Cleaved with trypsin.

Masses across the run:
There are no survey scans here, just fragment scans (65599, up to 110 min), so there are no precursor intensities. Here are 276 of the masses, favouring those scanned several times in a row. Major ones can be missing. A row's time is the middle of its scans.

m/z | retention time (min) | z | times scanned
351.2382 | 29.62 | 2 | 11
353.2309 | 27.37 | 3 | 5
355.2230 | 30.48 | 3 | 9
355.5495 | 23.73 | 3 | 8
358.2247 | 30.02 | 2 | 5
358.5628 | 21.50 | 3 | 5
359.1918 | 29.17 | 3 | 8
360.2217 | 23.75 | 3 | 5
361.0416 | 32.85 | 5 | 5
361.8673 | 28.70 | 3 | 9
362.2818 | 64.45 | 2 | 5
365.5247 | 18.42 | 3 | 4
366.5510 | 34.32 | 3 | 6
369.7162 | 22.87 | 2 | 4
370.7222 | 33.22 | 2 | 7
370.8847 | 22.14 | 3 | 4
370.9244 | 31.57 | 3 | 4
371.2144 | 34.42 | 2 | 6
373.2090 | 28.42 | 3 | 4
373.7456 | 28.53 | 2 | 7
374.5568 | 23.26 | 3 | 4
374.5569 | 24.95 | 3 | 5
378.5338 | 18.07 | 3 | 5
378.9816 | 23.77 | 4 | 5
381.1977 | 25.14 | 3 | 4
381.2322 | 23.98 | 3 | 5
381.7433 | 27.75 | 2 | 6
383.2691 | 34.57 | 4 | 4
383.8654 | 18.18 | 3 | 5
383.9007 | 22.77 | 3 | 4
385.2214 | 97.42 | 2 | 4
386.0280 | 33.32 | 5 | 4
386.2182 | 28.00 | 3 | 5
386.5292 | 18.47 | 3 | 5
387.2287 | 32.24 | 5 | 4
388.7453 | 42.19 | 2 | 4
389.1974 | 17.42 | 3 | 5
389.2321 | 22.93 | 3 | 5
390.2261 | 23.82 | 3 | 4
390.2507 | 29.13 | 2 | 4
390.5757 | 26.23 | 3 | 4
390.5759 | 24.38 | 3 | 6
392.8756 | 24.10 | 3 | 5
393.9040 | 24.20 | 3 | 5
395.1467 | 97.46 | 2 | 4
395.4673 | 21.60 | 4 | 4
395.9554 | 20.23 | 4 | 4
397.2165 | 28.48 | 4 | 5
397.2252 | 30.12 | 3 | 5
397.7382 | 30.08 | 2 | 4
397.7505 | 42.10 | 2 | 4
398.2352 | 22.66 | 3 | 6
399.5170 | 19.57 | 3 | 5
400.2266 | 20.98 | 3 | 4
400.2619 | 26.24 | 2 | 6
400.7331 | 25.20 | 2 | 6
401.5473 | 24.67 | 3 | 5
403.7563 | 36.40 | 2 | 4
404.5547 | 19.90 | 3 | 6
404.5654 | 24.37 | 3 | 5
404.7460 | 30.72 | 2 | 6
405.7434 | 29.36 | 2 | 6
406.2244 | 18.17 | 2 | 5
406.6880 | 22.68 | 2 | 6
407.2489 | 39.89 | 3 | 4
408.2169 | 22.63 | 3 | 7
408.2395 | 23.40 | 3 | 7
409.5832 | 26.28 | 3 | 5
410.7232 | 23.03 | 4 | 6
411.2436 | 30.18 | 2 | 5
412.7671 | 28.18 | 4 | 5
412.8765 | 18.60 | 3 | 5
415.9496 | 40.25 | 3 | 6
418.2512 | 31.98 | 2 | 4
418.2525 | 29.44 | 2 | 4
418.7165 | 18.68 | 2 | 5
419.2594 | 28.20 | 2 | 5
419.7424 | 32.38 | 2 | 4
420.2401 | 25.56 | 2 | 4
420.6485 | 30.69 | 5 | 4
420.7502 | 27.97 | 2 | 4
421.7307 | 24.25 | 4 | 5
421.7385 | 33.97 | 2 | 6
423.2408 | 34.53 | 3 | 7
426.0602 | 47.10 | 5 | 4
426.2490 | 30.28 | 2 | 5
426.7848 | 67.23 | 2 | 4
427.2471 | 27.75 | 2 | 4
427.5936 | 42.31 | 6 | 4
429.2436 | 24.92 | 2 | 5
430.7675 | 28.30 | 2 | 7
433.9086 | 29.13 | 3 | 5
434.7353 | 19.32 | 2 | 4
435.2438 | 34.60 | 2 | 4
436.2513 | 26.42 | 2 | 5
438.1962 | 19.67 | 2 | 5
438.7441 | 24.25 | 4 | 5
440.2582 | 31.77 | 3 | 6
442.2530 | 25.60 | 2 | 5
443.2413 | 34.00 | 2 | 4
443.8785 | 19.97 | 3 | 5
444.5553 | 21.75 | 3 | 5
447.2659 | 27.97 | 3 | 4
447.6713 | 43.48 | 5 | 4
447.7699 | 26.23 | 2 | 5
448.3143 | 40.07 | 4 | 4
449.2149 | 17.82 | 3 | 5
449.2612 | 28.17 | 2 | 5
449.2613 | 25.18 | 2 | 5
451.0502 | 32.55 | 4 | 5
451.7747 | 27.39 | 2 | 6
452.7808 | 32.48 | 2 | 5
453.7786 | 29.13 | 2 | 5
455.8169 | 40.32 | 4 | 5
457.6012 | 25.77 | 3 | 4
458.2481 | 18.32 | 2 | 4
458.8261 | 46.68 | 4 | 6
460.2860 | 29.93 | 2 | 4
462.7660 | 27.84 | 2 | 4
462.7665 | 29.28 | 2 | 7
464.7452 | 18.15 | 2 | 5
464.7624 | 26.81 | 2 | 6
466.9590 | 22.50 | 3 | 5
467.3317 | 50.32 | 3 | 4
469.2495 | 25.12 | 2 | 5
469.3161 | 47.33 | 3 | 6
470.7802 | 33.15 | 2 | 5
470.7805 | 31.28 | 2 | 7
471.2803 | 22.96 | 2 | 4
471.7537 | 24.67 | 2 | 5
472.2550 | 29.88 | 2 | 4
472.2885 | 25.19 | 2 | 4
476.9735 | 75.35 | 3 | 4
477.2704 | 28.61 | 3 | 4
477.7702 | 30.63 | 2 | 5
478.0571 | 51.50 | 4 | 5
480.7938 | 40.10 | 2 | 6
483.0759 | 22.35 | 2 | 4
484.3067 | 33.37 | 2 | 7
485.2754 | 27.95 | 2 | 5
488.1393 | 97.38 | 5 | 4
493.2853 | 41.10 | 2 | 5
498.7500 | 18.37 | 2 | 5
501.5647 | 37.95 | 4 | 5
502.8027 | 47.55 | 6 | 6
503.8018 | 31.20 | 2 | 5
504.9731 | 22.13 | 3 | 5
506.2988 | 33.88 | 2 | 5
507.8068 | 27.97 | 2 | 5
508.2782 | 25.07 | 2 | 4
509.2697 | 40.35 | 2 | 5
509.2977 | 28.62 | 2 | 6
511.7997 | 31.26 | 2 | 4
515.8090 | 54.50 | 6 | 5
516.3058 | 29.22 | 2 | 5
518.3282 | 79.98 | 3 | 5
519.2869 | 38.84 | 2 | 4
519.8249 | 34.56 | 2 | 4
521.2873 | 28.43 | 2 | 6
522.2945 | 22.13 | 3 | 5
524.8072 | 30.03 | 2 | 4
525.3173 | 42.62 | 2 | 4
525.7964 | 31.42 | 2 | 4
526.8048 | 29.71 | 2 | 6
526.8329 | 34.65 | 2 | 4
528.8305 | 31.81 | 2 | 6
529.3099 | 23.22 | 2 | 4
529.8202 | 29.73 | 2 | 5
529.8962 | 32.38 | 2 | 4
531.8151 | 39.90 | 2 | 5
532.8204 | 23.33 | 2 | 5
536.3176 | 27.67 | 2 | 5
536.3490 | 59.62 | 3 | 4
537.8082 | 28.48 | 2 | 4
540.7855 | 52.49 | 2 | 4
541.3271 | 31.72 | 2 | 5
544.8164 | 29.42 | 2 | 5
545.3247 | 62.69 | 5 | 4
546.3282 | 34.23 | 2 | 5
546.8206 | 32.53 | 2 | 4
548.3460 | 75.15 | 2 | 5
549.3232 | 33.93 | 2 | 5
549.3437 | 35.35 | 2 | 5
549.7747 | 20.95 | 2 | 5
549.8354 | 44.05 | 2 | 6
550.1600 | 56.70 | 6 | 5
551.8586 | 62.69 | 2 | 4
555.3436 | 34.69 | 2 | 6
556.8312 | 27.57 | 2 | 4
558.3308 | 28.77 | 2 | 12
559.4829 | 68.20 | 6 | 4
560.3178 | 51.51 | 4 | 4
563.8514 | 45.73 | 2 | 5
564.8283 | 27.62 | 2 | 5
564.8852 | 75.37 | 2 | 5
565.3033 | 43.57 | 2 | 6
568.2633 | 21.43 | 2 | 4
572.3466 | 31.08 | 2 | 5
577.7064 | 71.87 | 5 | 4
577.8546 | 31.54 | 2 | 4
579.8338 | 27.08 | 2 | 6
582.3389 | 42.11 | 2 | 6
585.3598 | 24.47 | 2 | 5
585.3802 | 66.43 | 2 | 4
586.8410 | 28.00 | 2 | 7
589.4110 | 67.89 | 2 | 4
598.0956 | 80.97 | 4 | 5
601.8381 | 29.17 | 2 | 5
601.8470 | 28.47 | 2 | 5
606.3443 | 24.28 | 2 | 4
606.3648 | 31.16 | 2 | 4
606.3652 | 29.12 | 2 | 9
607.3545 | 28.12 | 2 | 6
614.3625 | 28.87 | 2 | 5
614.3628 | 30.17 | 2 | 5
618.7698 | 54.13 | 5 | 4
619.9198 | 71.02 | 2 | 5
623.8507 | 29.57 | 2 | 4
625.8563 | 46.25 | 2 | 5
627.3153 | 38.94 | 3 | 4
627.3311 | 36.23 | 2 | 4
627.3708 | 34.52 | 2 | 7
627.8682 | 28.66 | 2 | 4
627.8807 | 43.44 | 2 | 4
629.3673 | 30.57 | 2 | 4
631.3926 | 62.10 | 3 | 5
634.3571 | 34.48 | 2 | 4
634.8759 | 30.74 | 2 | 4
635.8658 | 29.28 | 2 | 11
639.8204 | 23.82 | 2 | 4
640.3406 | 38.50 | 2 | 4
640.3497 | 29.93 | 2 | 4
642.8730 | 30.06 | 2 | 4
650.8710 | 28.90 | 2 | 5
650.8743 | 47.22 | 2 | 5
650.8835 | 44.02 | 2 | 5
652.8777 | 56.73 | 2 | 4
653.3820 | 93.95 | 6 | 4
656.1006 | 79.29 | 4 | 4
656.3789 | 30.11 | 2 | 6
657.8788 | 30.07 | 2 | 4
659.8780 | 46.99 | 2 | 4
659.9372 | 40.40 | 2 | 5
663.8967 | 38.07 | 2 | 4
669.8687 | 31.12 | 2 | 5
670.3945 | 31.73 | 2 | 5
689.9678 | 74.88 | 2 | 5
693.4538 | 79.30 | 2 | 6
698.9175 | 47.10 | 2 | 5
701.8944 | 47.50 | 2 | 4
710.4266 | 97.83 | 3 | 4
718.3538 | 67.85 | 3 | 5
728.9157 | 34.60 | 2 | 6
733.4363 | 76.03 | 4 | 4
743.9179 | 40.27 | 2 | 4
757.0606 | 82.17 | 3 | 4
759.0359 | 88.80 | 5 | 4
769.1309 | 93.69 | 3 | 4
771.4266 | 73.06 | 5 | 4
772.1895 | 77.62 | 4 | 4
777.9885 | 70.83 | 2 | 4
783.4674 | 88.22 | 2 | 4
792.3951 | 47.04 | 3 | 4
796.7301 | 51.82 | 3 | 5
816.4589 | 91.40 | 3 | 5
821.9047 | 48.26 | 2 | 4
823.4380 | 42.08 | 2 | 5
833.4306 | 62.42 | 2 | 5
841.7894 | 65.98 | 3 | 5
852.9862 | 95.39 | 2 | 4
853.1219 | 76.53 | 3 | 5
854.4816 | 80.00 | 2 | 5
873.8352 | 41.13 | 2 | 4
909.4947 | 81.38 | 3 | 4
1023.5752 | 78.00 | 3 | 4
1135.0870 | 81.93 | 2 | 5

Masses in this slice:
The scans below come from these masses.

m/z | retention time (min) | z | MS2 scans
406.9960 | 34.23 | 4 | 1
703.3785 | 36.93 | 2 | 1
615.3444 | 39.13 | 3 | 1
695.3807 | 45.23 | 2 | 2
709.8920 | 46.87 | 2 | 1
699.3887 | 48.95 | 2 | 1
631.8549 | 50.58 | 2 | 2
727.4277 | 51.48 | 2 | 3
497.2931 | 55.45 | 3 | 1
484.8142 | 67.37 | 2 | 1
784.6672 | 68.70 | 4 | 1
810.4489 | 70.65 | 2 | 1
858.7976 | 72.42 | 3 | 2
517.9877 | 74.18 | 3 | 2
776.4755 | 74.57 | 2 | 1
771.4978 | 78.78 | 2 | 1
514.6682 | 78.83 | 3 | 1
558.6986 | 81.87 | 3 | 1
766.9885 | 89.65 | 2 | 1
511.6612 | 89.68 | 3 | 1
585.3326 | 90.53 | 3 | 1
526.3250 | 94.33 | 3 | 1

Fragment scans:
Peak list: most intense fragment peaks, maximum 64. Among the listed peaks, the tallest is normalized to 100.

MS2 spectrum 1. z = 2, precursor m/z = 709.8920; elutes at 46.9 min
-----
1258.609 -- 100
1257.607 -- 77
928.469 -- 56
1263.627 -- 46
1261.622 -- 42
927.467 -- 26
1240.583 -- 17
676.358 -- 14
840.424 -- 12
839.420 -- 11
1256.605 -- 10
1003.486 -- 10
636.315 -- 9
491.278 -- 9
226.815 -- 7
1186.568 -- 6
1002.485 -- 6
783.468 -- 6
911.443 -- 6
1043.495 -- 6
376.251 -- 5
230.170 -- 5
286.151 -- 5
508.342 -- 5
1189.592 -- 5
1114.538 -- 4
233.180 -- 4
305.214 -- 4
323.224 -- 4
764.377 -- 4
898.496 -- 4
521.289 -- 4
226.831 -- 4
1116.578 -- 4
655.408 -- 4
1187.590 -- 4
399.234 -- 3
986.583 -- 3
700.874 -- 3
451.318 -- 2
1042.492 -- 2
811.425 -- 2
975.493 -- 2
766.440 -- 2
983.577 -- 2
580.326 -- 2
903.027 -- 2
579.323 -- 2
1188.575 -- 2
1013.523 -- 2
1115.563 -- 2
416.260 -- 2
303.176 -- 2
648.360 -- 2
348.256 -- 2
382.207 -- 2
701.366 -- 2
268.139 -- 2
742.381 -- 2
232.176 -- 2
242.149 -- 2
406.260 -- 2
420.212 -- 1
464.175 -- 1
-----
Fragment annotation: [(451.318, "y1"), (508.342, "y2"), (655.408, "y3"), (783.468, "y4"), (898.496, "y5"), (1013.523, "y6"), (406.260, "b1"), (521.289, "b2"), (636.315, "b3"), (764.377, "b4"), (911.443, "b5"), (766.440, "y4-17"), (305.214, "cleaved tag")]
Best match: (+304.21)-TDDQFGK(+304.21)
Confidence: strong
Looks chimeric with: (+304.21)-ADGQYYLQR [z=2] - y2 303.176, y3 416.260, b2 491.278, y4 579.323, b4 676.358, b5 839.420, y7 927.467, b6 1002.485, y8 1042.492, b7 1115.563

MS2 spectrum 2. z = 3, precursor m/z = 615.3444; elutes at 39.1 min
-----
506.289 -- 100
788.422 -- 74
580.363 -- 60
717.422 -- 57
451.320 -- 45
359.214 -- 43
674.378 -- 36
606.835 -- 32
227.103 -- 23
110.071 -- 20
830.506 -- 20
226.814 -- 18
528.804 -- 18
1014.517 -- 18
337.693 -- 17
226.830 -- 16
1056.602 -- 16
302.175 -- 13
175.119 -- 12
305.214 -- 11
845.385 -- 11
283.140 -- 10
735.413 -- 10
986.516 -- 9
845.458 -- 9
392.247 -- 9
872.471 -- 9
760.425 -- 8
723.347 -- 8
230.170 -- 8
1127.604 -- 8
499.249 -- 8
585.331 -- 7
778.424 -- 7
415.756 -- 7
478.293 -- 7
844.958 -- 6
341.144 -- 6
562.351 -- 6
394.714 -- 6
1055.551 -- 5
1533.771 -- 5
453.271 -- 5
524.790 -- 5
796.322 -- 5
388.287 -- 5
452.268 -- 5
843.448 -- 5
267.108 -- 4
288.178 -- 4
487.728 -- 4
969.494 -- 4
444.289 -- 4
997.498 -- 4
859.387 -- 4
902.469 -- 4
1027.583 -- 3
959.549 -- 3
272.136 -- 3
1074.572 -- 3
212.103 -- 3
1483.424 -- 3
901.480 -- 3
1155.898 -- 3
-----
Fragment annotation: [(451.320, "y1"), (580.363, "y2"), (717.422, "y3"), (359.214, "y3(2+)"), (830.506, "y4"), (415.756, "y4(2+)"), (959.549, "y5"), (1056.602, "y6"), (528.804, "y6(2+)"), (392.247, "b1"), (506.289, "b2"), (674.378, "b4"), (788.422, "b5"), (1014.517, "b7"), (1127.604, "b8"), (562.351, "y2-18"), (585.331, "b3-18"), (997.498, "b7-17"), (478.293, "a2"), (760.425, "a5"), (986.516, "a7"), (212.103, "NP internal"), (227.103, "PE internal"), (267.108, "HE internal"), (283.140, "NPA internal"), (341.144, "NPE internal"), (110.071, "immonium H"), (305.214, "cleaved tag")]
Best match: (+304.21)-SNPANPEIHEK(+304.21)
Confidence: very strong

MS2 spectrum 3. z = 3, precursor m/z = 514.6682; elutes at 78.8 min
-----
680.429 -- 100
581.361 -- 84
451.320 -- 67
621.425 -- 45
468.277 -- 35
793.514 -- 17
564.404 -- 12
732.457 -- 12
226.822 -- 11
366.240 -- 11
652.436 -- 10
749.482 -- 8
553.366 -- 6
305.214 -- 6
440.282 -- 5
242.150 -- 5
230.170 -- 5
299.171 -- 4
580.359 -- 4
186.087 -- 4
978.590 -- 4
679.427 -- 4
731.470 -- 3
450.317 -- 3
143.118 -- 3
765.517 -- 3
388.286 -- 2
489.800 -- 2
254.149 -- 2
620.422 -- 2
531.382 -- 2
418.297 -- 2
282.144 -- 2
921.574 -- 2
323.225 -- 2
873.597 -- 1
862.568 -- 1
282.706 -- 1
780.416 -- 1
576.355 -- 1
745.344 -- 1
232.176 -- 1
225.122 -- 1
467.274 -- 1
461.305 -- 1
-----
Fragment annotation: [(451.320, "y1"), (564.404, "y2"), (282.706, "y2(2+)"), (621.425, "y3"), (749.482, "y4"), (862.568, "y5"), (468.277, "b1"), (581.361, "b2"), (680.429, "b3"), (793.514, "b4"), (921.574, "b5"), (978.590, "b6"), (731.470, "y4-18"), (732.457, "y4-17"), (440.282, "a1"), (553.366, "a2"), (652.436, "a3"), (765.517, "a4"), (186.087, "QG internal"), (242.150, "IQ internal"), (299.171, "IQG internal"), (305.214, "cleaved tag")]
Best match: (+304.21)-YLVIQGIK(+304.21)
Confidence: very strong

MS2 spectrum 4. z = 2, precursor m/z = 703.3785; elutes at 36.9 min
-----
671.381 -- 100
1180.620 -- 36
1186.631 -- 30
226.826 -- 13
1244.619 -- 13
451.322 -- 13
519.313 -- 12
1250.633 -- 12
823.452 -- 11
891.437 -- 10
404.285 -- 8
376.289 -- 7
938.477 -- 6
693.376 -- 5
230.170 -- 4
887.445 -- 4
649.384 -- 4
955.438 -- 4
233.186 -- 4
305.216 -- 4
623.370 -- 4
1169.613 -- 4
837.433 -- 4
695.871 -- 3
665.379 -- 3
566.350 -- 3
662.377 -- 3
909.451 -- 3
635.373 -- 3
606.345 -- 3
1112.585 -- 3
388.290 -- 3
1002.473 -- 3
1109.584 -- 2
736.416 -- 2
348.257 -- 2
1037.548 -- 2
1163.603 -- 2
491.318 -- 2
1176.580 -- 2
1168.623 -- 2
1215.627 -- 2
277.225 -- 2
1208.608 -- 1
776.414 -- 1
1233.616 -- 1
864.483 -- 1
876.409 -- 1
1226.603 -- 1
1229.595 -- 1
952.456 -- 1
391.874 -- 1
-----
Fragment annotation: [(451.322, "y1"), (566.350, "y2"), (887.445, "y5"), (1002.473, "y6"), (404.285, "b1"), (519.313, "b2"), (606.345, "b3"), (693.376, "b4"), (955.438, "b6"), (649.384, "y3-64"), (736.416, "y4-64"), (823.452, "y5-64"), (938.477, "y6-64"), (776.414, "b5-64"), (891.437, "b6-64"), (376.289, "a1"), (491.318, "a2"), (665.379, "a4"), (671.381, "parent-64(2+)"), (305.216, "cleaved tag")]
Best match: (+304.21)-VDSSM(+15.99)N(+0.98)K(+304.21)
Confidence: very strong

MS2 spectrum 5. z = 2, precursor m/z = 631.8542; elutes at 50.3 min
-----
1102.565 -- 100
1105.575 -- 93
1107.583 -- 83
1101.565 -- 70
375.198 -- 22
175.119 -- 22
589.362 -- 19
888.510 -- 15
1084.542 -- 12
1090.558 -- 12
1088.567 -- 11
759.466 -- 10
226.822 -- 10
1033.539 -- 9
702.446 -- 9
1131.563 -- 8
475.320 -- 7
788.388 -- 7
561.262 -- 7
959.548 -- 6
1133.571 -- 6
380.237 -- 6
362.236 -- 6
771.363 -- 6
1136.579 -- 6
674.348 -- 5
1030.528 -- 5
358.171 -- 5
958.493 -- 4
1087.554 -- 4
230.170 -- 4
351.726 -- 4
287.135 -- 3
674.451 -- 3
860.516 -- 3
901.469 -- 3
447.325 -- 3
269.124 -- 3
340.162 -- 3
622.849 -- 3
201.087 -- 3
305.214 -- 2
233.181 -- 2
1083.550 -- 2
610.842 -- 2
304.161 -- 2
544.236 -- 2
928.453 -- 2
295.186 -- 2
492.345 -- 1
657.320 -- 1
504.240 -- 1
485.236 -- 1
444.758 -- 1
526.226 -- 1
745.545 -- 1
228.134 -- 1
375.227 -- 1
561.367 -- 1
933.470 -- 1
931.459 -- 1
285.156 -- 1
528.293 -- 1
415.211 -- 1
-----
Fragment annotation: [(175.119, "y1"), (304.161, "y2"), (375.198, "y3"), (504.240, "y4"), (561.262, "y5"), (674.348, "y6"), (788.388, "y7"), (901.469, "y8"), (362.236, "b1"), (475.320, "b2"), (589.362, "b3"), (702.446, "b4"), (759.466, "b5"), (888.510, "b6"), (959.548, "b7"), (287.135, "y2-17"), (358.171, "y3-17"), (544.236, "y5-17"), (657.320, "y6-17"), (771.363, "y7-17"), (447.325, "a2"), (561.367, "a3"), (674.451, "a4"), (860.516, "a6"), (622.849, "parent-18(2+)"), (285.156, "NLG internal"), (305.214, "cleaved tag")]
Best match: (+304.21)-GINLGEAER
Confidence: very strong

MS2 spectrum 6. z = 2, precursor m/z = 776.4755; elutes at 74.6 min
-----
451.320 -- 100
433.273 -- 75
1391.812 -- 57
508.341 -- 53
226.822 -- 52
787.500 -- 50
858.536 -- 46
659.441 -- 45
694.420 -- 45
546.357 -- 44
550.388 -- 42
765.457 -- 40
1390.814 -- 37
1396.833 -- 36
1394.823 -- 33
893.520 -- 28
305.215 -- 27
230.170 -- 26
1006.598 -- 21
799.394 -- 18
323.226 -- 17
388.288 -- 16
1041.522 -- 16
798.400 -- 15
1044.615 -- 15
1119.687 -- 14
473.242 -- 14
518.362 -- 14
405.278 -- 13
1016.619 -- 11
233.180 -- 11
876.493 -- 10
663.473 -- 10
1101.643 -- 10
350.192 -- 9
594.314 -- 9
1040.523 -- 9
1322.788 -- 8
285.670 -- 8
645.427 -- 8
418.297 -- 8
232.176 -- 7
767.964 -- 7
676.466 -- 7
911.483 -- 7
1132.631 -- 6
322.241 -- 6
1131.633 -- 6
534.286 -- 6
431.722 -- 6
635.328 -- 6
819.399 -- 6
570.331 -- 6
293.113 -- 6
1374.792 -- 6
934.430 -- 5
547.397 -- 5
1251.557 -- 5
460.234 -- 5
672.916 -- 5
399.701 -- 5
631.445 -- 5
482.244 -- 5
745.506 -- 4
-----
Fragment annotation: [(451.320, "y1"), (508.341, "y2"), (694.420, "y3"), (765.457, "y4"), (893.520, "y5"), (1006.598, "y6"), (1119.687, "y7"), (433.273, "b1"), (546.357, "b2"), (659.441, "b3"), (787.500, "b4"), (858.536, "b5"), (1044.615, "b6"), (1101.643, "b7"), (876.493, "y5-17"), (405.278, "a1"), (518.362, "a2"), (631.445, "a3"), (1016.619, "a6"), (767.964, "parent-17(2+)"), (305.215, "cleaved tag")]
Best match: (+304.21)-QILQAWGK(+304.21)
Confidence: very strong
Looks chimeric with: (+304.21)-AGHEYTLWMDGEEVMVR [z=3] - b3 570.331, y7 819.399, y8 934.430, y10 1251.557

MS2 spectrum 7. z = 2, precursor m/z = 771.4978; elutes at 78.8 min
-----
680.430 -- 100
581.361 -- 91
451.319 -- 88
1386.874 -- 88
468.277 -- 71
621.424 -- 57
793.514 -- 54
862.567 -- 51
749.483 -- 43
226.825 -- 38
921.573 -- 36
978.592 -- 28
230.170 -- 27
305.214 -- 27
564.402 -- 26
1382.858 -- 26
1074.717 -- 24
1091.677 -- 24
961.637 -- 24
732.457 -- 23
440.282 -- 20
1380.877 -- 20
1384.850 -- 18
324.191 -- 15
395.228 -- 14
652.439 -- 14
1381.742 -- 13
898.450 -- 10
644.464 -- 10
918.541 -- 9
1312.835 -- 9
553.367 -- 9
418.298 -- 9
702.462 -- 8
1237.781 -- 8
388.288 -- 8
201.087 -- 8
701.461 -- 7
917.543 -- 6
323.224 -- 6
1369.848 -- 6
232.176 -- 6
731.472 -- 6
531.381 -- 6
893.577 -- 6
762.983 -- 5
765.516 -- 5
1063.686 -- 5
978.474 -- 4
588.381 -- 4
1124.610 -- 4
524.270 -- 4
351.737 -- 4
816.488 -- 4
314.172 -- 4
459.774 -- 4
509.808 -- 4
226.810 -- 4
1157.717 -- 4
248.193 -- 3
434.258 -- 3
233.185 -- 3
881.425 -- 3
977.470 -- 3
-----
Same neutral mass as scan 3, at another charge and at about the same time. Recurring here: scan 3's b4, b5, b6, y1, y2, y3, y4 and y5.
Fragment annotation: [(451.319, "y1"), (564.402, "y2"), (621.424, "y3"), (749.483, "y4"), (862.567, "y5"), (961.637, "y6"), (1074.717, "y7"), (468.277, "b1"), (581.361, "b2"), (680.430, "b3"), (793.514, "b4"), (921.573, "b5"), (978.592, "b6"), (1091.677, "b7"), (731.472, "y4-18"), (732.457, "y4-17"), (440.282, "a1"), (553.367, "a2"), (652.439, "a3"), (765.516, "a4"), (893.577, "a5"), (1063.686, "a7"), (762.983, "parent-17(2+)"), (305.214, "cleaved tag")]
Best match: (+304.21)-YLVIQGIK(+304.21)
Confidence: very strong

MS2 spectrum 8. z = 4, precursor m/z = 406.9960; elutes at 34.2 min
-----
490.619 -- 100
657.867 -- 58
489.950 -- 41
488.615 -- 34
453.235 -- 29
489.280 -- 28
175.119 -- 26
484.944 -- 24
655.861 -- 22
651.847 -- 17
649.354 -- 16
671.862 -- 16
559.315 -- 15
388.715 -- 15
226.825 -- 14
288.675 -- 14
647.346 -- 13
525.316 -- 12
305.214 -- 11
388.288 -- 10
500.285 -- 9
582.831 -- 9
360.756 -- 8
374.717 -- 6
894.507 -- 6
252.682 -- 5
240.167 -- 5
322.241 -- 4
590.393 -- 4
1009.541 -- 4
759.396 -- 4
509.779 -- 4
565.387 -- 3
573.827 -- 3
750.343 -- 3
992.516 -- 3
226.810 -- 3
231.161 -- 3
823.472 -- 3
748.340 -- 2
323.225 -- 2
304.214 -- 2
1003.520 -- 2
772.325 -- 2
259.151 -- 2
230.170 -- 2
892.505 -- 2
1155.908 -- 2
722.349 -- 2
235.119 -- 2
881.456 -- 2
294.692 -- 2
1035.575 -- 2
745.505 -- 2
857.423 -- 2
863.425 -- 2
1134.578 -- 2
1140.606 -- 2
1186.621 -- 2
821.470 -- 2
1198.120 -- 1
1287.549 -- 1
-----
Fragment annotation: [(175.119, "y1"), (304.214, "y2(2+)"), (360.756, "y3(2+)"), (525.316, "y6(2+)"), (582.831, "y7(2+)"), (231.161, "b1(2+)"), (288.675, "b2(2+)"), (388.715, "b4(2+)"), (453.235, "b5(2+)"), (509.779, "b6(2+)"), (590.393, "y2-17"), (573.827, "y7-18(2+)"), (559.315, "b2-17"), (759.396, "b4-17"), (305.214, "cleaved tag")]
Best match: (+304.21)-RDAEELK(+304.21)R
Confidence: very strong

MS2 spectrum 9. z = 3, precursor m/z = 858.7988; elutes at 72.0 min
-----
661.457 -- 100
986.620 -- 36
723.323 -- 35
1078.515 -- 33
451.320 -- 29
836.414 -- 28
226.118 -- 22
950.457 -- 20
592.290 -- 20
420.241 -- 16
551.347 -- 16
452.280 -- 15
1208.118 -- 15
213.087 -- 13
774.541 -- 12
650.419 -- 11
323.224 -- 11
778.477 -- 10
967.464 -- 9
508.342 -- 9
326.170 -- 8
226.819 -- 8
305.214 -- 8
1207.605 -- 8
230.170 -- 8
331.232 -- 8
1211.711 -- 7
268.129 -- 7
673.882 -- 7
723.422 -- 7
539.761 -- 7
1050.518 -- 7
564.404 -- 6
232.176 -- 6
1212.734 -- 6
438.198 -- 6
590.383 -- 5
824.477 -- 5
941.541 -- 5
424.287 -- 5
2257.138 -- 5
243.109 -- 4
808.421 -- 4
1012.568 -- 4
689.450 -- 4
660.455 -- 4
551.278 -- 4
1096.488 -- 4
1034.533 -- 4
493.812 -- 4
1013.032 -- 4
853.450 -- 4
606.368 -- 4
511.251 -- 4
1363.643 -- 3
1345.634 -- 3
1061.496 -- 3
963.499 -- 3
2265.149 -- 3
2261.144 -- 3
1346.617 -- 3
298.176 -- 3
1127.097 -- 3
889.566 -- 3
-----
Fragment annotation: [(451.320, "y1"), (564.404, "y2"), (661.457, "y3"), (331.232, "y3(2+)"), (774.541, "y4"), (889.566, "y5"), (986.620, "y6"), (493.812, "y6(2+)"), (606.368, "y8(2+)"), (420.241, "b1"), (592.290, "b3"), (723.323, "b4"), (836.414, "b5"), (950.457, "b6"), (1078.515, "b7"), (1363.643, "b10"), (1061.496, "b7-17"), (1345.634, "b10-18"), (1346.617, "b10-17"), (808.421, "a5"), (1050.518, "a7"), (213.087, "PD internal"), (226.118, "QP internal"), (243.109, "NQ internal"), (326.170, "PDI internal"), (438.198, "PQPD internal"), (511.251, "PSTPQ internal"), (551.278, "PQPDI internal"), (305.214, "cleaved tag")]
Best match: (+304.21)-N(+0.98)GDMLNQPSTPQPDIPLK(+304.21)
Confidence: very strong

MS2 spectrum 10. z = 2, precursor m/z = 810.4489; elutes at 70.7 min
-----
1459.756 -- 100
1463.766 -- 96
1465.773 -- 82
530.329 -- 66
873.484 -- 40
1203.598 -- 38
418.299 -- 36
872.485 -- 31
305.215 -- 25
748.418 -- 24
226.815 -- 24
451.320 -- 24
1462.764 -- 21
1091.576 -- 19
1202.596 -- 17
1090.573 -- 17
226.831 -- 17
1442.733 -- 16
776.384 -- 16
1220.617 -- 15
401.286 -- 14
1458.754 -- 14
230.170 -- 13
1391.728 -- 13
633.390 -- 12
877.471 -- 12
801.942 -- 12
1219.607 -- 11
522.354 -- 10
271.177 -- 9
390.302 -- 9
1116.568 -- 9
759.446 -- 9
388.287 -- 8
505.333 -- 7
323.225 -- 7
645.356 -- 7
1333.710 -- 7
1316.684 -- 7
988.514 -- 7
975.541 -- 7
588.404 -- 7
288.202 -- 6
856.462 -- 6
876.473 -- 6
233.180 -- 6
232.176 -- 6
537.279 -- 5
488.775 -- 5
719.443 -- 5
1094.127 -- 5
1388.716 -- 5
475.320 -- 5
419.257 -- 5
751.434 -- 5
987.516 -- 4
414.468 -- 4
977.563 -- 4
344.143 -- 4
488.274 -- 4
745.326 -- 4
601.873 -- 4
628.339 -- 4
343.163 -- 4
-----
Fragment annotation: [(288.202, "y2"), (401.286, "y3"), (530.329, "y4"), (645.356, "y5"), (872.485, "y7"), (987.516, "y8"), (1202.596, "y10"), (418.299, "b1"), (505.333, "b2"), (633.390, "b3"), (748.418, "b4"), (876.473, "b5"), (975.541, "b6"), (1090.573, "b7"), (1219.607, "b8"), (271.177, "y2-17"), (628.339, "y5-17"), (390.302, "a1"), (801.942, "parent-17(2+)"), (343.163, "DQV internal"), (344.143, "VDE internal"), (305.215, "cleaved tag"), (1091.576, "b7 iso1"), (1220.617, "b8 iso1")]
Best match: (+304.21)-LSQDQVDEILR
Confidence: very strong

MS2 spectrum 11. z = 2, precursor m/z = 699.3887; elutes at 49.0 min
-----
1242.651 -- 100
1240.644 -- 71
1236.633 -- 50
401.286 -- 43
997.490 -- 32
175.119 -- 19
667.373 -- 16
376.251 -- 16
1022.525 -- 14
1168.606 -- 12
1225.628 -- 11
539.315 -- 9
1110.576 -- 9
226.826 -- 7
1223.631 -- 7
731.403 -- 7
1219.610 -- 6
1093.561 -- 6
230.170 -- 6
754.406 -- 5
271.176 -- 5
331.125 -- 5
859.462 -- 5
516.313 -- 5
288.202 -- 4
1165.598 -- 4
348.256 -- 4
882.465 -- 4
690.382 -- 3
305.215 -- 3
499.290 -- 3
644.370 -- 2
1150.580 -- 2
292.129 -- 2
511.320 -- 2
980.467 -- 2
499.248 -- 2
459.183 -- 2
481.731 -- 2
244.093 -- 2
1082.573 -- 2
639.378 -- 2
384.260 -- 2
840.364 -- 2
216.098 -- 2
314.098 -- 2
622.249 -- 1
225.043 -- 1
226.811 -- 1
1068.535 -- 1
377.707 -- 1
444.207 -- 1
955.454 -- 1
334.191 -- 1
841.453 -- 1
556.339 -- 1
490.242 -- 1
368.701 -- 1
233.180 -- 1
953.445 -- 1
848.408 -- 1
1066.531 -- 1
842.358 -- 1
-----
Fragment annotation: [(175.119, "y1"), (288.202, "y2"), (401.286, "y3"), (516.313, "y4"), (644.370, "y5"), (731.403, "y6"), (859.462, "y7"), (1022.525, "y8"), (376.251, "b1"), (539.315, "b2"), (667.373, "b3"), (754.406, "b4"), (882.465, "b5"), (997.490, "b6"), (1110.576, "b7"), (271.176, "y2-17"), (384.260, "y3-17"), (499.290, "y4-17"), (841.453, "y7-18"), (980.467, "b6-17"), (348.256, "a1"), (511.320, "a2"), (639.378, "a3"), (1082.573, "a7"), (690.382, "parent-18(2+)"), (216.098, "QS internal"), (244.093, "QD internal"), (292.129, "YQ internal"), (331.125, "SQD internal"), (444.207, "SQDI internal"), (459.183, "QSQD internal"), (305.215, "cleaved tag")]
Best match: (+304.21)-AYQSQDIIR
Confidence: very strong

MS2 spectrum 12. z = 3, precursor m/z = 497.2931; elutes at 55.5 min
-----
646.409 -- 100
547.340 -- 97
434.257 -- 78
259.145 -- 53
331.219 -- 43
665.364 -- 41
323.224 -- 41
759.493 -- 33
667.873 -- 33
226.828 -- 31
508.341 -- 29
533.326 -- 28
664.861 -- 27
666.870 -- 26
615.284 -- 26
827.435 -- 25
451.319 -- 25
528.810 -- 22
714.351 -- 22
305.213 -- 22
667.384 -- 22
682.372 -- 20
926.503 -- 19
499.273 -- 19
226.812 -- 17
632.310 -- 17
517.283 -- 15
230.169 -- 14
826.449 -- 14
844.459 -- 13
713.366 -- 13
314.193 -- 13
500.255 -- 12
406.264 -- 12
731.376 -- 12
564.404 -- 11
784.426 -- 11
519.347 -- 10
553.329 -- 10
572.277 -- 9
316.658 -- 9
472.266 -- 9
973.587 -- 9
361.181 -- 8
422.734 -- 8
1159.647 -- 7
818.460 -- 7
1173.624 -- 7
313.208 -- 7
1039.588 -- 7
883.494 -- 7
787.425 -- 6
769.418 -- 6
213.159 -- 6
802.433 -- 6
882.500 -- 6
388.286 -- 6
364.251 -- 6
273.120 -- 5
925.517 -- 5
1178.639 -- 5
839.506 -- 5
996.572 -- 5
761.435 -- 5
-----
Fragment annotation: [(331.219, "y2"), (517.283, "y4"), (259.145, "y4(2+)"), (632.310, "y5"), (316.658, "y5(2+)"), (731.376, "y6"), (844.459, "y7"), (422.734, "y7(2+)"), (472.266, "y8(2+)"), (528.810, "y9(2+)"), (434.257, "b1"), (547.340, "b2"), (646.409, "b3"), (759.493, "b4"), (973.587, "b6"), (1159.647, "b8"), (313.208, "y2-18"), (314.193, "y2-17"), (499.273, "y4-18"), (500.255, "y4-17"), (615.284, "y5-17"), (713.366, "y6-18"), (714.351, "y6-17"), (826.449, "y7-18"), (827.435, "y7-17"), (925.517, "y8-18"), (926.503, "y8-17"), (1039.588, "y9-17"), (406.264, "a1"), (519.347, "a2"), (213.159, "IV internal"), (305.213, "cleaved tag")]
Best match: (+304.21)-EIVLVDADRR
Confidence: weak
Also possible: (+304.21)-ELVLVDADRR [weak]
Leucine and isoleucine cannot be told apart here.

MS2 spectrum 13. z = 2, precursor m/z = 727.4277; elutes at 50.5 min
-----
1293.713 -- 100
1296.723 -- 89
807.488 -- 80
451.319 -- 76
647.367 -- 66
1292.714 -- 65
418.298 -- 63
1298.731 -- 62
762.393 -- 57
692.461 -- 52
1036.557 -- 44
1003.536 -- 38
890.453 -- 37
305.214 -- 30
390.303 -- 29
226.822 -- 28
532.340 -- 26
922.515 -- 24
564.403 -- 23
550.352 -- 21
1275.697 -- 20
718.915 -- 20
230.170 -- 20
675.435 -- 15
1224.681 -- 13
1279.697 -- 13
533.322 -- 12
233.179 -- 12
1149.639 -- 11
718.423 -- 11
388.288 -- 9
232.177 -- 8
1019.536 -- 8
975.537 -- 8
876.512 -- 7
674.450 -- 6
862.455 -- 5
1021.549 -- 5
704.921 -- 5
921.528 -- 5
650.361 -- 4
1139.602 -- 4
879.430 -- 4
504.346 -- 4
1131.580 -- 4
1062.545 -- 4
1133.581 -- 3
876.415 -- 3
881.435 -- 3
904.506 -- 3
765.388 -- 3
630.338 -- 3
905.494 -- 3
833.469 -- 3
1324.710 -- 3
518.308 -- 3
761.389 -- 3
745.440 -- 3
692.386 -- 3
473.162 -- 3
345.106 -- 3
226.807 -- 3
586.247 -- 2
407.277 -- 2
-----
Fragment annotation: [(451.319, "y1"), (564.403, "y2"), (692.461, "y3"), (807.488, "y4"), (922.515, "y5"), (1036.557, "y6"), (418.298, "b1"), (532.340, "b2"), (647.367, "b3"), (762.393, "b4"), (890.453, "b5"), (1003.536, "b6"), (674.450, "y3-18"), (675.435, "y3-17"), (904.506, "y5-18"), (905.494, "y5-17"), (1019.536, "y6-17"), (630.338, "b3-17"), (390.303, "a1"), (504.346, "a2"), (862.455, "a5"), (975.537, "a6"), (718.423, "parent-18(2+)"), (718.915, "parent-17(2+)"), (345.106, "NN(+0.98)D internal"), (473.162, "NN(+0.98)DQ internal"), (305.214, "cleaved tag")]
Best match: (+304.21)-INN(+0.98)DQIK(+304.21)
Confidence: very strong

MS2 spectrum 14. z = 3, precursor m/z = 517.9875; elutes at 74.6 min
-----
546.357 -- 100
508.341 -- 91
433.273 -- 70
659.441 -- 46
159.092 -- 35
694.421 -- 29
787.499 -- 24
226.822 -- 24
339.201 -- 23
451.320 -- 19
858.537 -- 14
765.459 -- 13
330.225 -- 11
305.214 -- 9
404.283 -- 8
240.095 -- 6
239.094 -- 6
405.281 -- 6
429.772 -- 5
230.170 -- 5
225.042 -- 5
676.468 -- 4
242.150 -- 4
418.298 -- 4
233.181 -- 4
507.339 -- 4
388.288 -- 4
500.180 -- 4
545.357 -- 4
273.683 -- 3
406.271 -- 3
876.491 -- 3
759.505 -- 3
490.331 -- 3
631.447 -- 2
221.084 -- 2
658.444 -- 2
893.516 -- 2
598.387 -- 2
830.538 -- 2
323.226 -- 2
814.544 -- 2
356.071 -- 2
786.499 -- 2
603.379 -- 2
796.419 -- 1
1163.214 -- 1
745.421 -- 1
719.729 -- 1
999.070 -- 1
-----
Same neutral mass as scan 6, at another charge and at about the same time. Recurring here: that scan's b3, b4, b5, y1, y2, y3, y4 and y5.
Fragment annotation: [(451.320, "y1"), (508.341, "y2"), (694.421, "y3"), (765.459, "y4"), (893.516, "y5"), (433.273, "b1"), (546.357, "b2"), (659.441, "b3"), (787.499, "b4"), (858.537, "b5"), (490.331, "y2-18"), (339.201, "y3-17(2+)"), (876.491, "y5-17"), (405.281, "a1"), (631.447, "a3"), (759.505, "a4"), (830.538, "a5"), (242.150, "LQ internal"), (159.092, "immonium W"), (305.214, "cleaved tag")]
Best match: (+304.21)-QILQAWGK(+304.21)
Confidence: very strong

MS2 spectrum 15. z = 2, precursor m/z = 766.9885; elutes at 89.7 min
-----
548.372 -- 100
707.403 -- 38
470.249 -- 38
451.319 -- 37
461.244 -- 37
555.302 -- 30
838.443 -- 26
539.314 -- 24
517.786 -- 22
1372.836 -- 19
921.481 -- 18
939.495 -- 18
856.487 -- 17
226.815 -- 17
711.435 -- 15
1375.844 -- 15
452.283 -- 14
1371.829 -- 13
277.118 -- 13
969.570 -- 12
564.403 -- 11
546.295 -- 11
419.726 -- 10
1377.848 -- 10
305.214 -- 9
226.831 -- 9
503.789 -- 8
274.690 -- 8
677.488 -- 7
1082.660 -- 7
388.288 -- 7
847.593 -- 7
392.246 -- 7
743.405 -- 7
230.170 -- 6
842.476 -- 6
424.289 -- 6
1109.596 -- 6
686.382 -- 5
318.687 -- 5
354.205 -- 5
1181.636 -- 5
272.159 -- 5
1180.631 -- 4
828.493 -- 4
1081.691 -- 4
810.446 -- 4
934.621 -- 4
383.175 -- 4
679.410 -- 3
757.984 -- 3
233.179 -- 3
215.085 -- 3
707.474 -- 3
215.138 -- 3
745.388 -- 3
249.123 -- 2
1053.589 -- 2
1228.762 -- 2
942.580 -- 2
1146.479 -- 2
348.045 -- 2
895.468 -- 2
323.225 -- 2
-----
Fragment annotation: [(451.319, "y1"), (564.403, "y2"), (677.488, "y3"), (847.593, "y5"), (934.621, "y6"), (1081.691, "y7"), (452.283, "b1"), (686.382, "b3"), (743.405, "b4"), (856.487, "b5"), (969.570, "b6"), (1082.660, "b7"), (424.289, "a1"), (828.493, "a5"), (757.984, "parent-18(2+)"), (305.214, "cleaved tag")]
Best match: (+304.21)-FFSGLILK(+304.21)
Confidence: weak
Also possible: (+304.21)-FFSGLIIK(+304.21) [weak]
Leucine and isoleucine cannot be told apart here.
Looks chimeric with: (+304.21)-SFPAMTLGAFEMYPK(+304.21) [z=3] - b2 539.314, y2 548.372, b4 707.403, y3 711.435, b5 838.443, y4 842.476, b6 939.495, b8 1109.596, b9 1180.631

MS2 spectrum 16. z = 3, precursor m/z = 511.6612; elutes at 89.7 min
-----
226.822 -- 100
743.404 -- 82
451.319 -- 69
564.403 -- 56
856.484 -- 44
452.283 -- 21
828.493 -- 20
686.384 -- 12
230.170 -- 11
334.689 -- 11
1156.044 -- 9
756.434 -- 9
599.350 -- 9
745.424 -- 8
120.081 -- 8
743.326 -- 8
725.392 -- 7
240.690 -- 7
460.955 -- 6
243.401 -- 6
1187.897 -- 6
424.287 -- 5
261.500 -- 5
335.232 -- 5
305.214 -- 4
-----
Fragment annotation: [(451.319, "y1"), (564.403, "y2"), (452.283, "b1"), (599.350, "b2"), (686.384, "b3"), (743.404, "b4"), (856.484, "b5"), (725.392, "b4-18"), (424.287, "a1"), (828.493, "a5"), (120.081, "immonium F"), (305.214, "cleaved tag")]
Best match: (+304.21)-FFSGLILK(+304.21)
Confidence: weak
Also possible: (+304.21)-FFSGLIIK(+304.21) [weak]
Leucine and isoleucine cannot be told apart here.

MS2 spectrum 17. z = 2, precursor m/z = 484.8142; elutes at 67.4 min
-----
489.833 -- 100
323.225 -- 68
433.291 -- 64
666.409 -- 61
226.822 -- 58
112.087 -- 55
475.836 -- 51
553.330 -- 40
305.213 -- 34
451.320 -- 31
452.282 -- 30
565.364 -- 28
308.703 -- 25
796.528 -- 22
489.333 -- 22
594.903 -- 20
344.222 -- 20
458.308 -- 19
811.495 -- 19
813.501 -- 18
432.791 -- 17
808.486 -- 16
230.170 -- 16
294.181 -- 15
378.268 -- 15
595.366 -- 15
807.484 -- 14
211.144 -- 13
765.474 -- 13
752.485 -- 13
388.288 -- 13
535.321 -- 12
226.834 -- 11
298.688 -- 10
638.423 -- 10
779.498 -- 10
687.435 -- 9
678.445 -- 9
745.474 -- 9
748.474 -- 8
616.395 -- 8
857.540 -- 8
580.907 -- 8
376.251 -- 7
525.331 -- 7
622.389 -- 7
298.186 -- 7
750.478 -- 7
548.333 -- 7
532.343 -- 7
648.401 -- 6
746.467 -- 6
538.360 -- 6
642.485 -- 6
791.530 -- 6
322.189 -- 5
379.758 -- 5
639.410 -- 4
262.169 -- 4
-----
Fragment annotation: no ion series assigned
Best match: unknown

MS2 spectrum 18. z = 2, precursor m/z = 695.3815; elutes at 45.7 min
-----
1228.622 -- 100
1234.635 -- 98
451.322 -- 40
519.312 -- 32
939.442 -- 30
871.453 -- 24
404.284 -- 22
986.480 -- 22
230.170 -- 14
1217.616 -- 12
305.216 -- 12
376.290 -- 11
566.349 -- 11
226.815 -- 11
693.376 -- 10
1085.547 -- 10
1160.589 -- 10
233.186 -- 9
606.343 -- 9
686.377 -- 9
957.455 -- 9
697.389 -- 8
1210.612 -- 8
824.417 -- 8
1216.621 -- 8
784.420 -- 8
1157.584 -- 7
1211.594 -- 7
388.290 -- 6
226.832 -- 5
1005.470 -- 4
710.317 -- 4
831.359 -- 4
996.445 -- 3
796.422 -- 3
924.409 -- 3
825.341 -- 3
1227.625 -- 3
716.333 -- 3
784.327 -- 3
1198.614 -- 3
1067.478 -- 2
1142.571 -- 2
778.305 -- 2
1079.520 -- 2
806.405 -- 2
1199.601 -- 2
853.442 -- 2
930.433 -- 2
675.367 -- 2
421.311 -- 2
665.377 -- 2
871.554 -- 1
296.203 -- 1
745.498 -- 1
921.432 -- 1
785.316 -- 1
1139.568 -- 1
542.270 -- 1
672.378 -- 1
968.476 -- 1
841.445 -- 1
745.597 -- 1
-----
Compared with scan 4, the neutral mass is about 15.99 Da lighter. The peaks in common include that scan's b1, b2, b3, b4, y1 and y2. Moved by the same mass: scan 4's b6 to 939.442, y5 to 871.453, y6 to 986.480.
Fragment annotation: [(451.322, "y1"), (566.349, "y2"), (697.389, "y3"), (784.420, "y4"), (871.453, "y5"), (986.480, "y6"), (404.284, "b1"), (519.312, "b2"), (606.343, "b3"), (693.376, "b4"), (824.417, "b5"), (939.442, "b6"), (853.442, "y5-18"), (968.476, "y6-18"), (675.367, "b4-18"), (806.405, "b5-18"), (921.432, "b6-18"), (376.290, "a1"), (665.377, "a4"), (796.422, "a5"), (686.377, "parent-18(2+)"), (305.216, "cleaved tag")]
Best match: (+304.21)-VDSSMN(+0.98)K(+304.21)
Confidence: very strong

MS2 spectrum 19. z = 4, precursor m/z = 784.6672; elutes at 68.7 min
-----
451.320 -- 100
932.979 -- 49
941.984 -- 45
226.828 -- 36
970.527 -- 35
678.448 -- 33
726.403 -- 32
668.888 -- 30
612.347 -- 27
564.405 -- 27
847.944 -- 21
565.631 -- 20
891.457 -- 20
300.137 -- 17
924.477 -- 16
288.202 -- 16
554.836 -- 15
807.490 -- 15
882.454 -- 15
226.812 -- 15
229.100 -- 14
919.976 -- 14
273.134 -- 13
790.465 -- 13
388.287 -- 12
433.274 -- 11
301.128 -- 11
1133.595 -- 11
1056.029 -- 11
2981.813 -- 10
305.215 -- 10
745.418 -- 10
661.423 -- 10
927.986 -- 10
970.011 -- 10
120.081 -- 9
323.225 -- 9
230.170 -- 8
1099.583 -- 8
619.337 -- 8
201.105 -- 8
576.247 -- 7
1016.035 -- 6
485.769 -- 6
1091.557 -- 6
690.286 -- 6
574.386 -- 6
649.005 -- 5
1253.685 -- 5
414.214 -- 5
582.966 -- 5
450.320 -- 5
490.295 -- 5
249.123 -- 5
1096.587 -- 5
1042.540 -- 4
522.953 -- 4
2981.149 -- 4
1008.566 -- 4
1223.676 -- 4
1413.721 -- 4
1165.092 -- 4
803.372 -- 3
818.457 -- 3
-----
Fragment annotation: [(451.320, "y1"), (564.405, "y2"), (678.448, "y3"), (807.490, "y4"), (1253.685, "y8"), (433.274, "b1"), (490.295, "b2"), (619.337, "b3"), (554.836, "b5(2+)"), (1223.676, "b6"), (612.347, "b6(2+)"), (668.888, "b7(2+)"), (726.403, "b8(2+)"), (847.944, "b10(2+)"), (891.457, "b11(2+)"), (941.984, "b12(2+)"), (1056.029, "b14(2+)"), (1091.557, "b15(2+)"), (1165.092, "b16(2+)"), (661.423, "y3-17"), (790.465, "y4-17"), (1008.566, "y6-17"), (882.454, "b11-18(2+)"), (932.979, "b12-18(2+)"), (201.105, "PM-28 internal"), (229.100, "PM internal"), (300.137, "PMA internal"), (576.247, "PMAFE internal"), (120.081, "immonium F"), (305.215, "cleaved tag")]
Best match: (+304.21)-QGEGK(+304.21)DLN(+0.98)NESTPMAFENIK(+304.21)
Confidence: strong
Also possible: (+304.21)-QGEGK(+304.21)DLNN(+0.98)ESTPMAFENIK(+304.21) [very weak]
Same sequence; the site is what is uncertain.

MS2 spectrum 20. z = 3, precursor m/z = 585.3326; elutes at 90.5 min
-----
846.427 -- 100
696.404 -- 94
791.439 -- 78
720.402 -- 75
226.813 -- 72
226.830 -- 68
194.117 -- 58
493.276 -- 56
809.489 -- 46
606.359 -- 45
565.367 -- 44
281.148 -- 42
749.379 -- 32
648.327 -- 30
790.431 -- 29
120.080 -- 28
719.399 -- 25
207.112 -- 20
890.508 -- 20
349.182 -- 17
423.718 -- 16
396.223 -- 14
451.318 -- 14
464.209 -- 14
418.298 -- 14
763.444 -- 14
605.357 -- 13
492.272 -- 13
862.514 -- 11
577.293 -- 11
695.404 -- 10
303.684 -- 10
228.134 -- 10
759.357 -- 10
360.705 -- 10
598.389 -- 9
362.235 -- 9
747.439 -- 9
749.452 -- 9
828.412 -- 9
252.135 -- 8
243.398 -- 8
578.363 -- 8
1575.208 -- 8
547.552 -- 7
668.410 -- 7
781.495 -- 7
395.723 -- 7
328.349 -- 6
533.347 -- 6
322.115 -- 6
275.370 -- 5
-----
Fragment annotation: [(349.182, "y3"), (464.209, "y4"), (577.293, "y5"), (648.327, "y6"), (749.379, "y7"), (846.427, "y8"), (423.718, "y8(2+)"), (418.298, "b1"), (565.367, "b2"), (696.404, "b3"), (809.489, "b4"), (828.412, "y8-18"), (668.410, "a3"), (781.495, "a4"), (120.080, "immonium F")]
Best match: (+304.21)-LFMLVPTAIDSSR
Confidence: very strong

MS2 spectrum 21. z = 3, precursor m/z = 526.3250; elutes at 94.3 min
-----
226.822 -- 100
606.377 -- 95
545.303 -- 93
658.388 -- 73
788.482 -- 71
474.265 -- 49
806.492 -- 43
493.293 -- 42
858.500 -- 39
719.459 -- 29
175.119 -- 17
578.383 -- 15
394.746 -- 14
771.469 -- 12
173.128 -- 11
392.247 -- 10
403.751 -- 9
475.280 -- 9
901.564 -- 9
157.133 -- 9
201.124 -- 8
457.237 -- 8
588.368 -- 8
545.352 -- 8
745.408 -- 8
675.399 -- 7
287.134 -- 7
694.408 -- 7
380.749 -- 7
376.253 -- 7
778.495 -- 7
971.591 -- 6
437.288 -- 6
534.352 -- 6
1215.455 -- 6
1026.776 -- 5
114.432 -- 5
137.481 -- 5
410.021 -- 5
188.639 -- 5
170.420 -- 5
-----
Fragment annotation: [(175.119, "y1"), (474.265, "y4"), (545.303, "y5"), (658.388, "y6"), (771.469, "y7"), (858.500, "y8"), (971.591, "y9"), (392.247, "b1"), (493.293, "b2"), (606.377, "b3"), (719.459, "b4"), (806.492, "b5"), (287.134, "y2-17"), (457.237, "y4-17"), (475.280, "b2-18"), (588.368, "b3-18"), (788.482, "b5-18"), (901.564, "b6-18"), (578.383, "a3"), (778.495, "a5"), (173.128, "LS-28 internal"), (201.124, "LS internal")]
Best match: (+304.21)-STLLSILAGLER
Confidence: moderate
Also possible: (+304.21)-STLLSLLAGLER [very weak]
Leucine and isoleucine cannot be told apart here.

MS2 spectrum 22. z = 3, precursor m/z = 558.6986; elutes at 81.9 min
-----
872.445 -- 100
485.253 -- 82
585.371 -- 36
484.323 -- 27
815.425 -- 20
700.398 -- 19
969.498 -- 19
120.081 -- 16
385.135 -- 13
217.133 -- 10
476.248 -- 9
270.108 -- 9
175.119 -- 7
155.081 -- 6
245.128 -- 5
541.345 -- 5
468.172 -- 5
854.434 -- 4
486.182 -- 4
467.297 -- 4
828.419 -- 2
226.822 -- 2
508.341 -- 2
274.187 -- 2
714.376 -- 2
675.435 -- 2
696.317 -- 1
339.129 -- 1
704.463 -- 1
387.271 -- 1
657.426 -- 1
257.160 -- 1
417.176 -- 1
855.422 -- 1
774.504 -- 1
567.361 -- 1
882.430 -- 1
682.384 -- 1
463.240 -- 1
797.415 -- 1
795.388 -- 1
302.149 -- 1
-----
Fragment annotation: [(508.341, "y2"), (704.463, "y4"), (675.435, "b4"), (774.504, "b5"), (657.426, "b4-18")]
Best match: (+304.21)-GILSVPVPVGK(+304.21)
Confidence: strong

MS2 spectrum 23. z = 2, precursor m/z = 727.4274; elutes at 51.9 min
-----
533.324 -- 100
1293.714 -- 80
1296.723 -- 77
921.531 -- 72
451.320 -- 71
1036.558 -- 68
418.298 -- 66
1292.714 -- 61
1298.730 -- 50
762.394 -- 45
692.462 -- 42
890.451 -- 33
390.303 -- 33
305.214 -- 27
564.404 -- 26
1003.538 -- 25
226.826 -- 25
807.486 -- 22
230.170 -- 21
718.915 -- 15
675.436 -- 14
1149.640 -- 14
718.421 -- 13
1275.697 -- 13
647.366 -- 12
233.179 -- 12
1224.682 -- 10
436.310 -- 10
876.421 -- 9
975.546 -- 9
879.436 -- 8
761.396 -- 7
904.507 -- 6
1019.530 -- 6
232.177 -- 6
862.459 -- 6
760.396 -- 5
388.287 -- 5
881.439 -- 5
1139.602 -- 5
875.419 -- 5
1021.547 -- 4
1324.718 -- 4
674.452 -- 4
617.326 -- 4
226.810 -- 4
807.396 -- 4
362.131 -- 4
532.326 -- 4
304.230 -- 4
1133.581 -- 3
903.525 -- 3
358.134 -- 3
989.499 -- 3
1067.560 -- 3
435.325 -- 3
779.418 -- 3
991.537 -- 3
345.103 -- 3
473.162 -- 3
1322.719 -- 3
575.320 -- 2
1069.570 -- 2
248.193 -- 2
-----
The same precursor as scan 13. A modification may sit on another residue here, which would move the fragments between the two sites. The peaks in common include scan 13's b4, b5, b6, y1, y2, y3, y4 and y6.
Fragment annotation: [(451.320, "y1"), (564.404, "y2"), (692.462, "y3"), (807.486, "y4"), (921.531, "y5"), (1036.558, "y6"), (418.298, "b1"), (533.324, "b2"), (647.366, "b3"), (762.394, "b4"), (890.451, "b5"), (1003.538, "b6"), (674.452, "y3-18"), (675.436, "y3-17"), (903.525, "y5-18"), (904.507, "y5-17"), (1019.530, "y6-17"), (390.303, "a1"), (862.459, "a5"), (975.546, "a6"), (718.421, "parent-18(2+)"), (718.915, "parent-17(2+)"), (345.103, "N(+0.98)ND internal"), (358.134, "NDQ internal"), (473.162, "N(+0.98)NDQ internal"), (305.214, "cleaved tag")]
Best match: (+304.21)-IN(+0.98)NDQIK(+304.21)
Confidence: very strong

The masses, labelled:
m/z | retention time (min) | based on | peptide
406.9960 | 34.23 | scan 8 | (+304.21)-RDAEELK(+304.21)R
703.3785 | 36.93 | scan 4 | (+304.21)-VDSSM(+15.99)N(+0.98)K(+304.21)
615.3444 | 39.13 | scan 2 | (+304.21)-SNPANPEIHEK(+304.21)
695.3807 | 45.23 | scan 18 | (+304.21)-VDSSMN(+0.98)K(+304.21)
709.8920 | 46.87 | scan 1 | (+304.21)-TDDQFGK(+304.21)
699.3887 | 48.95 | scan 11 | (+304.21)-AYQSQDIIR
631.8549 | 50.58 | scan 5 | (+304.21)-GINLGEAER
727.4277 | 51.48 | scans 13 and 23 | (+304.21)-IN(+0.98)NDQIK(+304.21)
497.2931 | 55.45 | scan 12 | (+304.21)-EIVLVDADRR (I or L uncertain)
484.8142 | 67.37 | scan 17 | unknown
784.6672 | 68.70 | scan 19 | (+304.21)-QGEGK(+304.21)DLN(+0.98)NESTPMAFENIK(+304.21) (site uncertain)
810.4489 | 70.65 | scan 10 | (+304.21)-LSQDQVDEILR
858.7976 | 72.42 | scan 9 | (+304.21)-N(+0.98)GDMLNQPSTPQPDIPLK(+304.21)
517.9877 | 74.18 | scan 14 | (+304.21)-QILQAWGK(+304.21)
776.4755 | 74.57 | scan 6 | (+304.21)-QILQAWGK(+304.21)
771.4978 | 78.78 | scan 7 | (+304.21)-YLVIQGIK(+304.21)
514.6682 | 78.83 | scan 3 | (+304.21)-YLVIQGIK(+304.21)
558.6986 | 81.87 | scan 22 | (+304.21)-GILSVPVPVGK(+304.21)
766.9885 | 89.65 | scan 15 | (+304.21)-FFSGLILK(+304.21) (I or L uncertain)
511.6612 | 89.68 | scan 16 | (+304.21)-FFSGLILK(+304.21) (I or L uncertain)
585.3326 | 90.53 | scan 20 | (+304.21)-LFMLVPTAIDSSR
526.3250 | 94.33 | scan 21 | (+304.21)-STLLSILAGLER (I or L uncertain)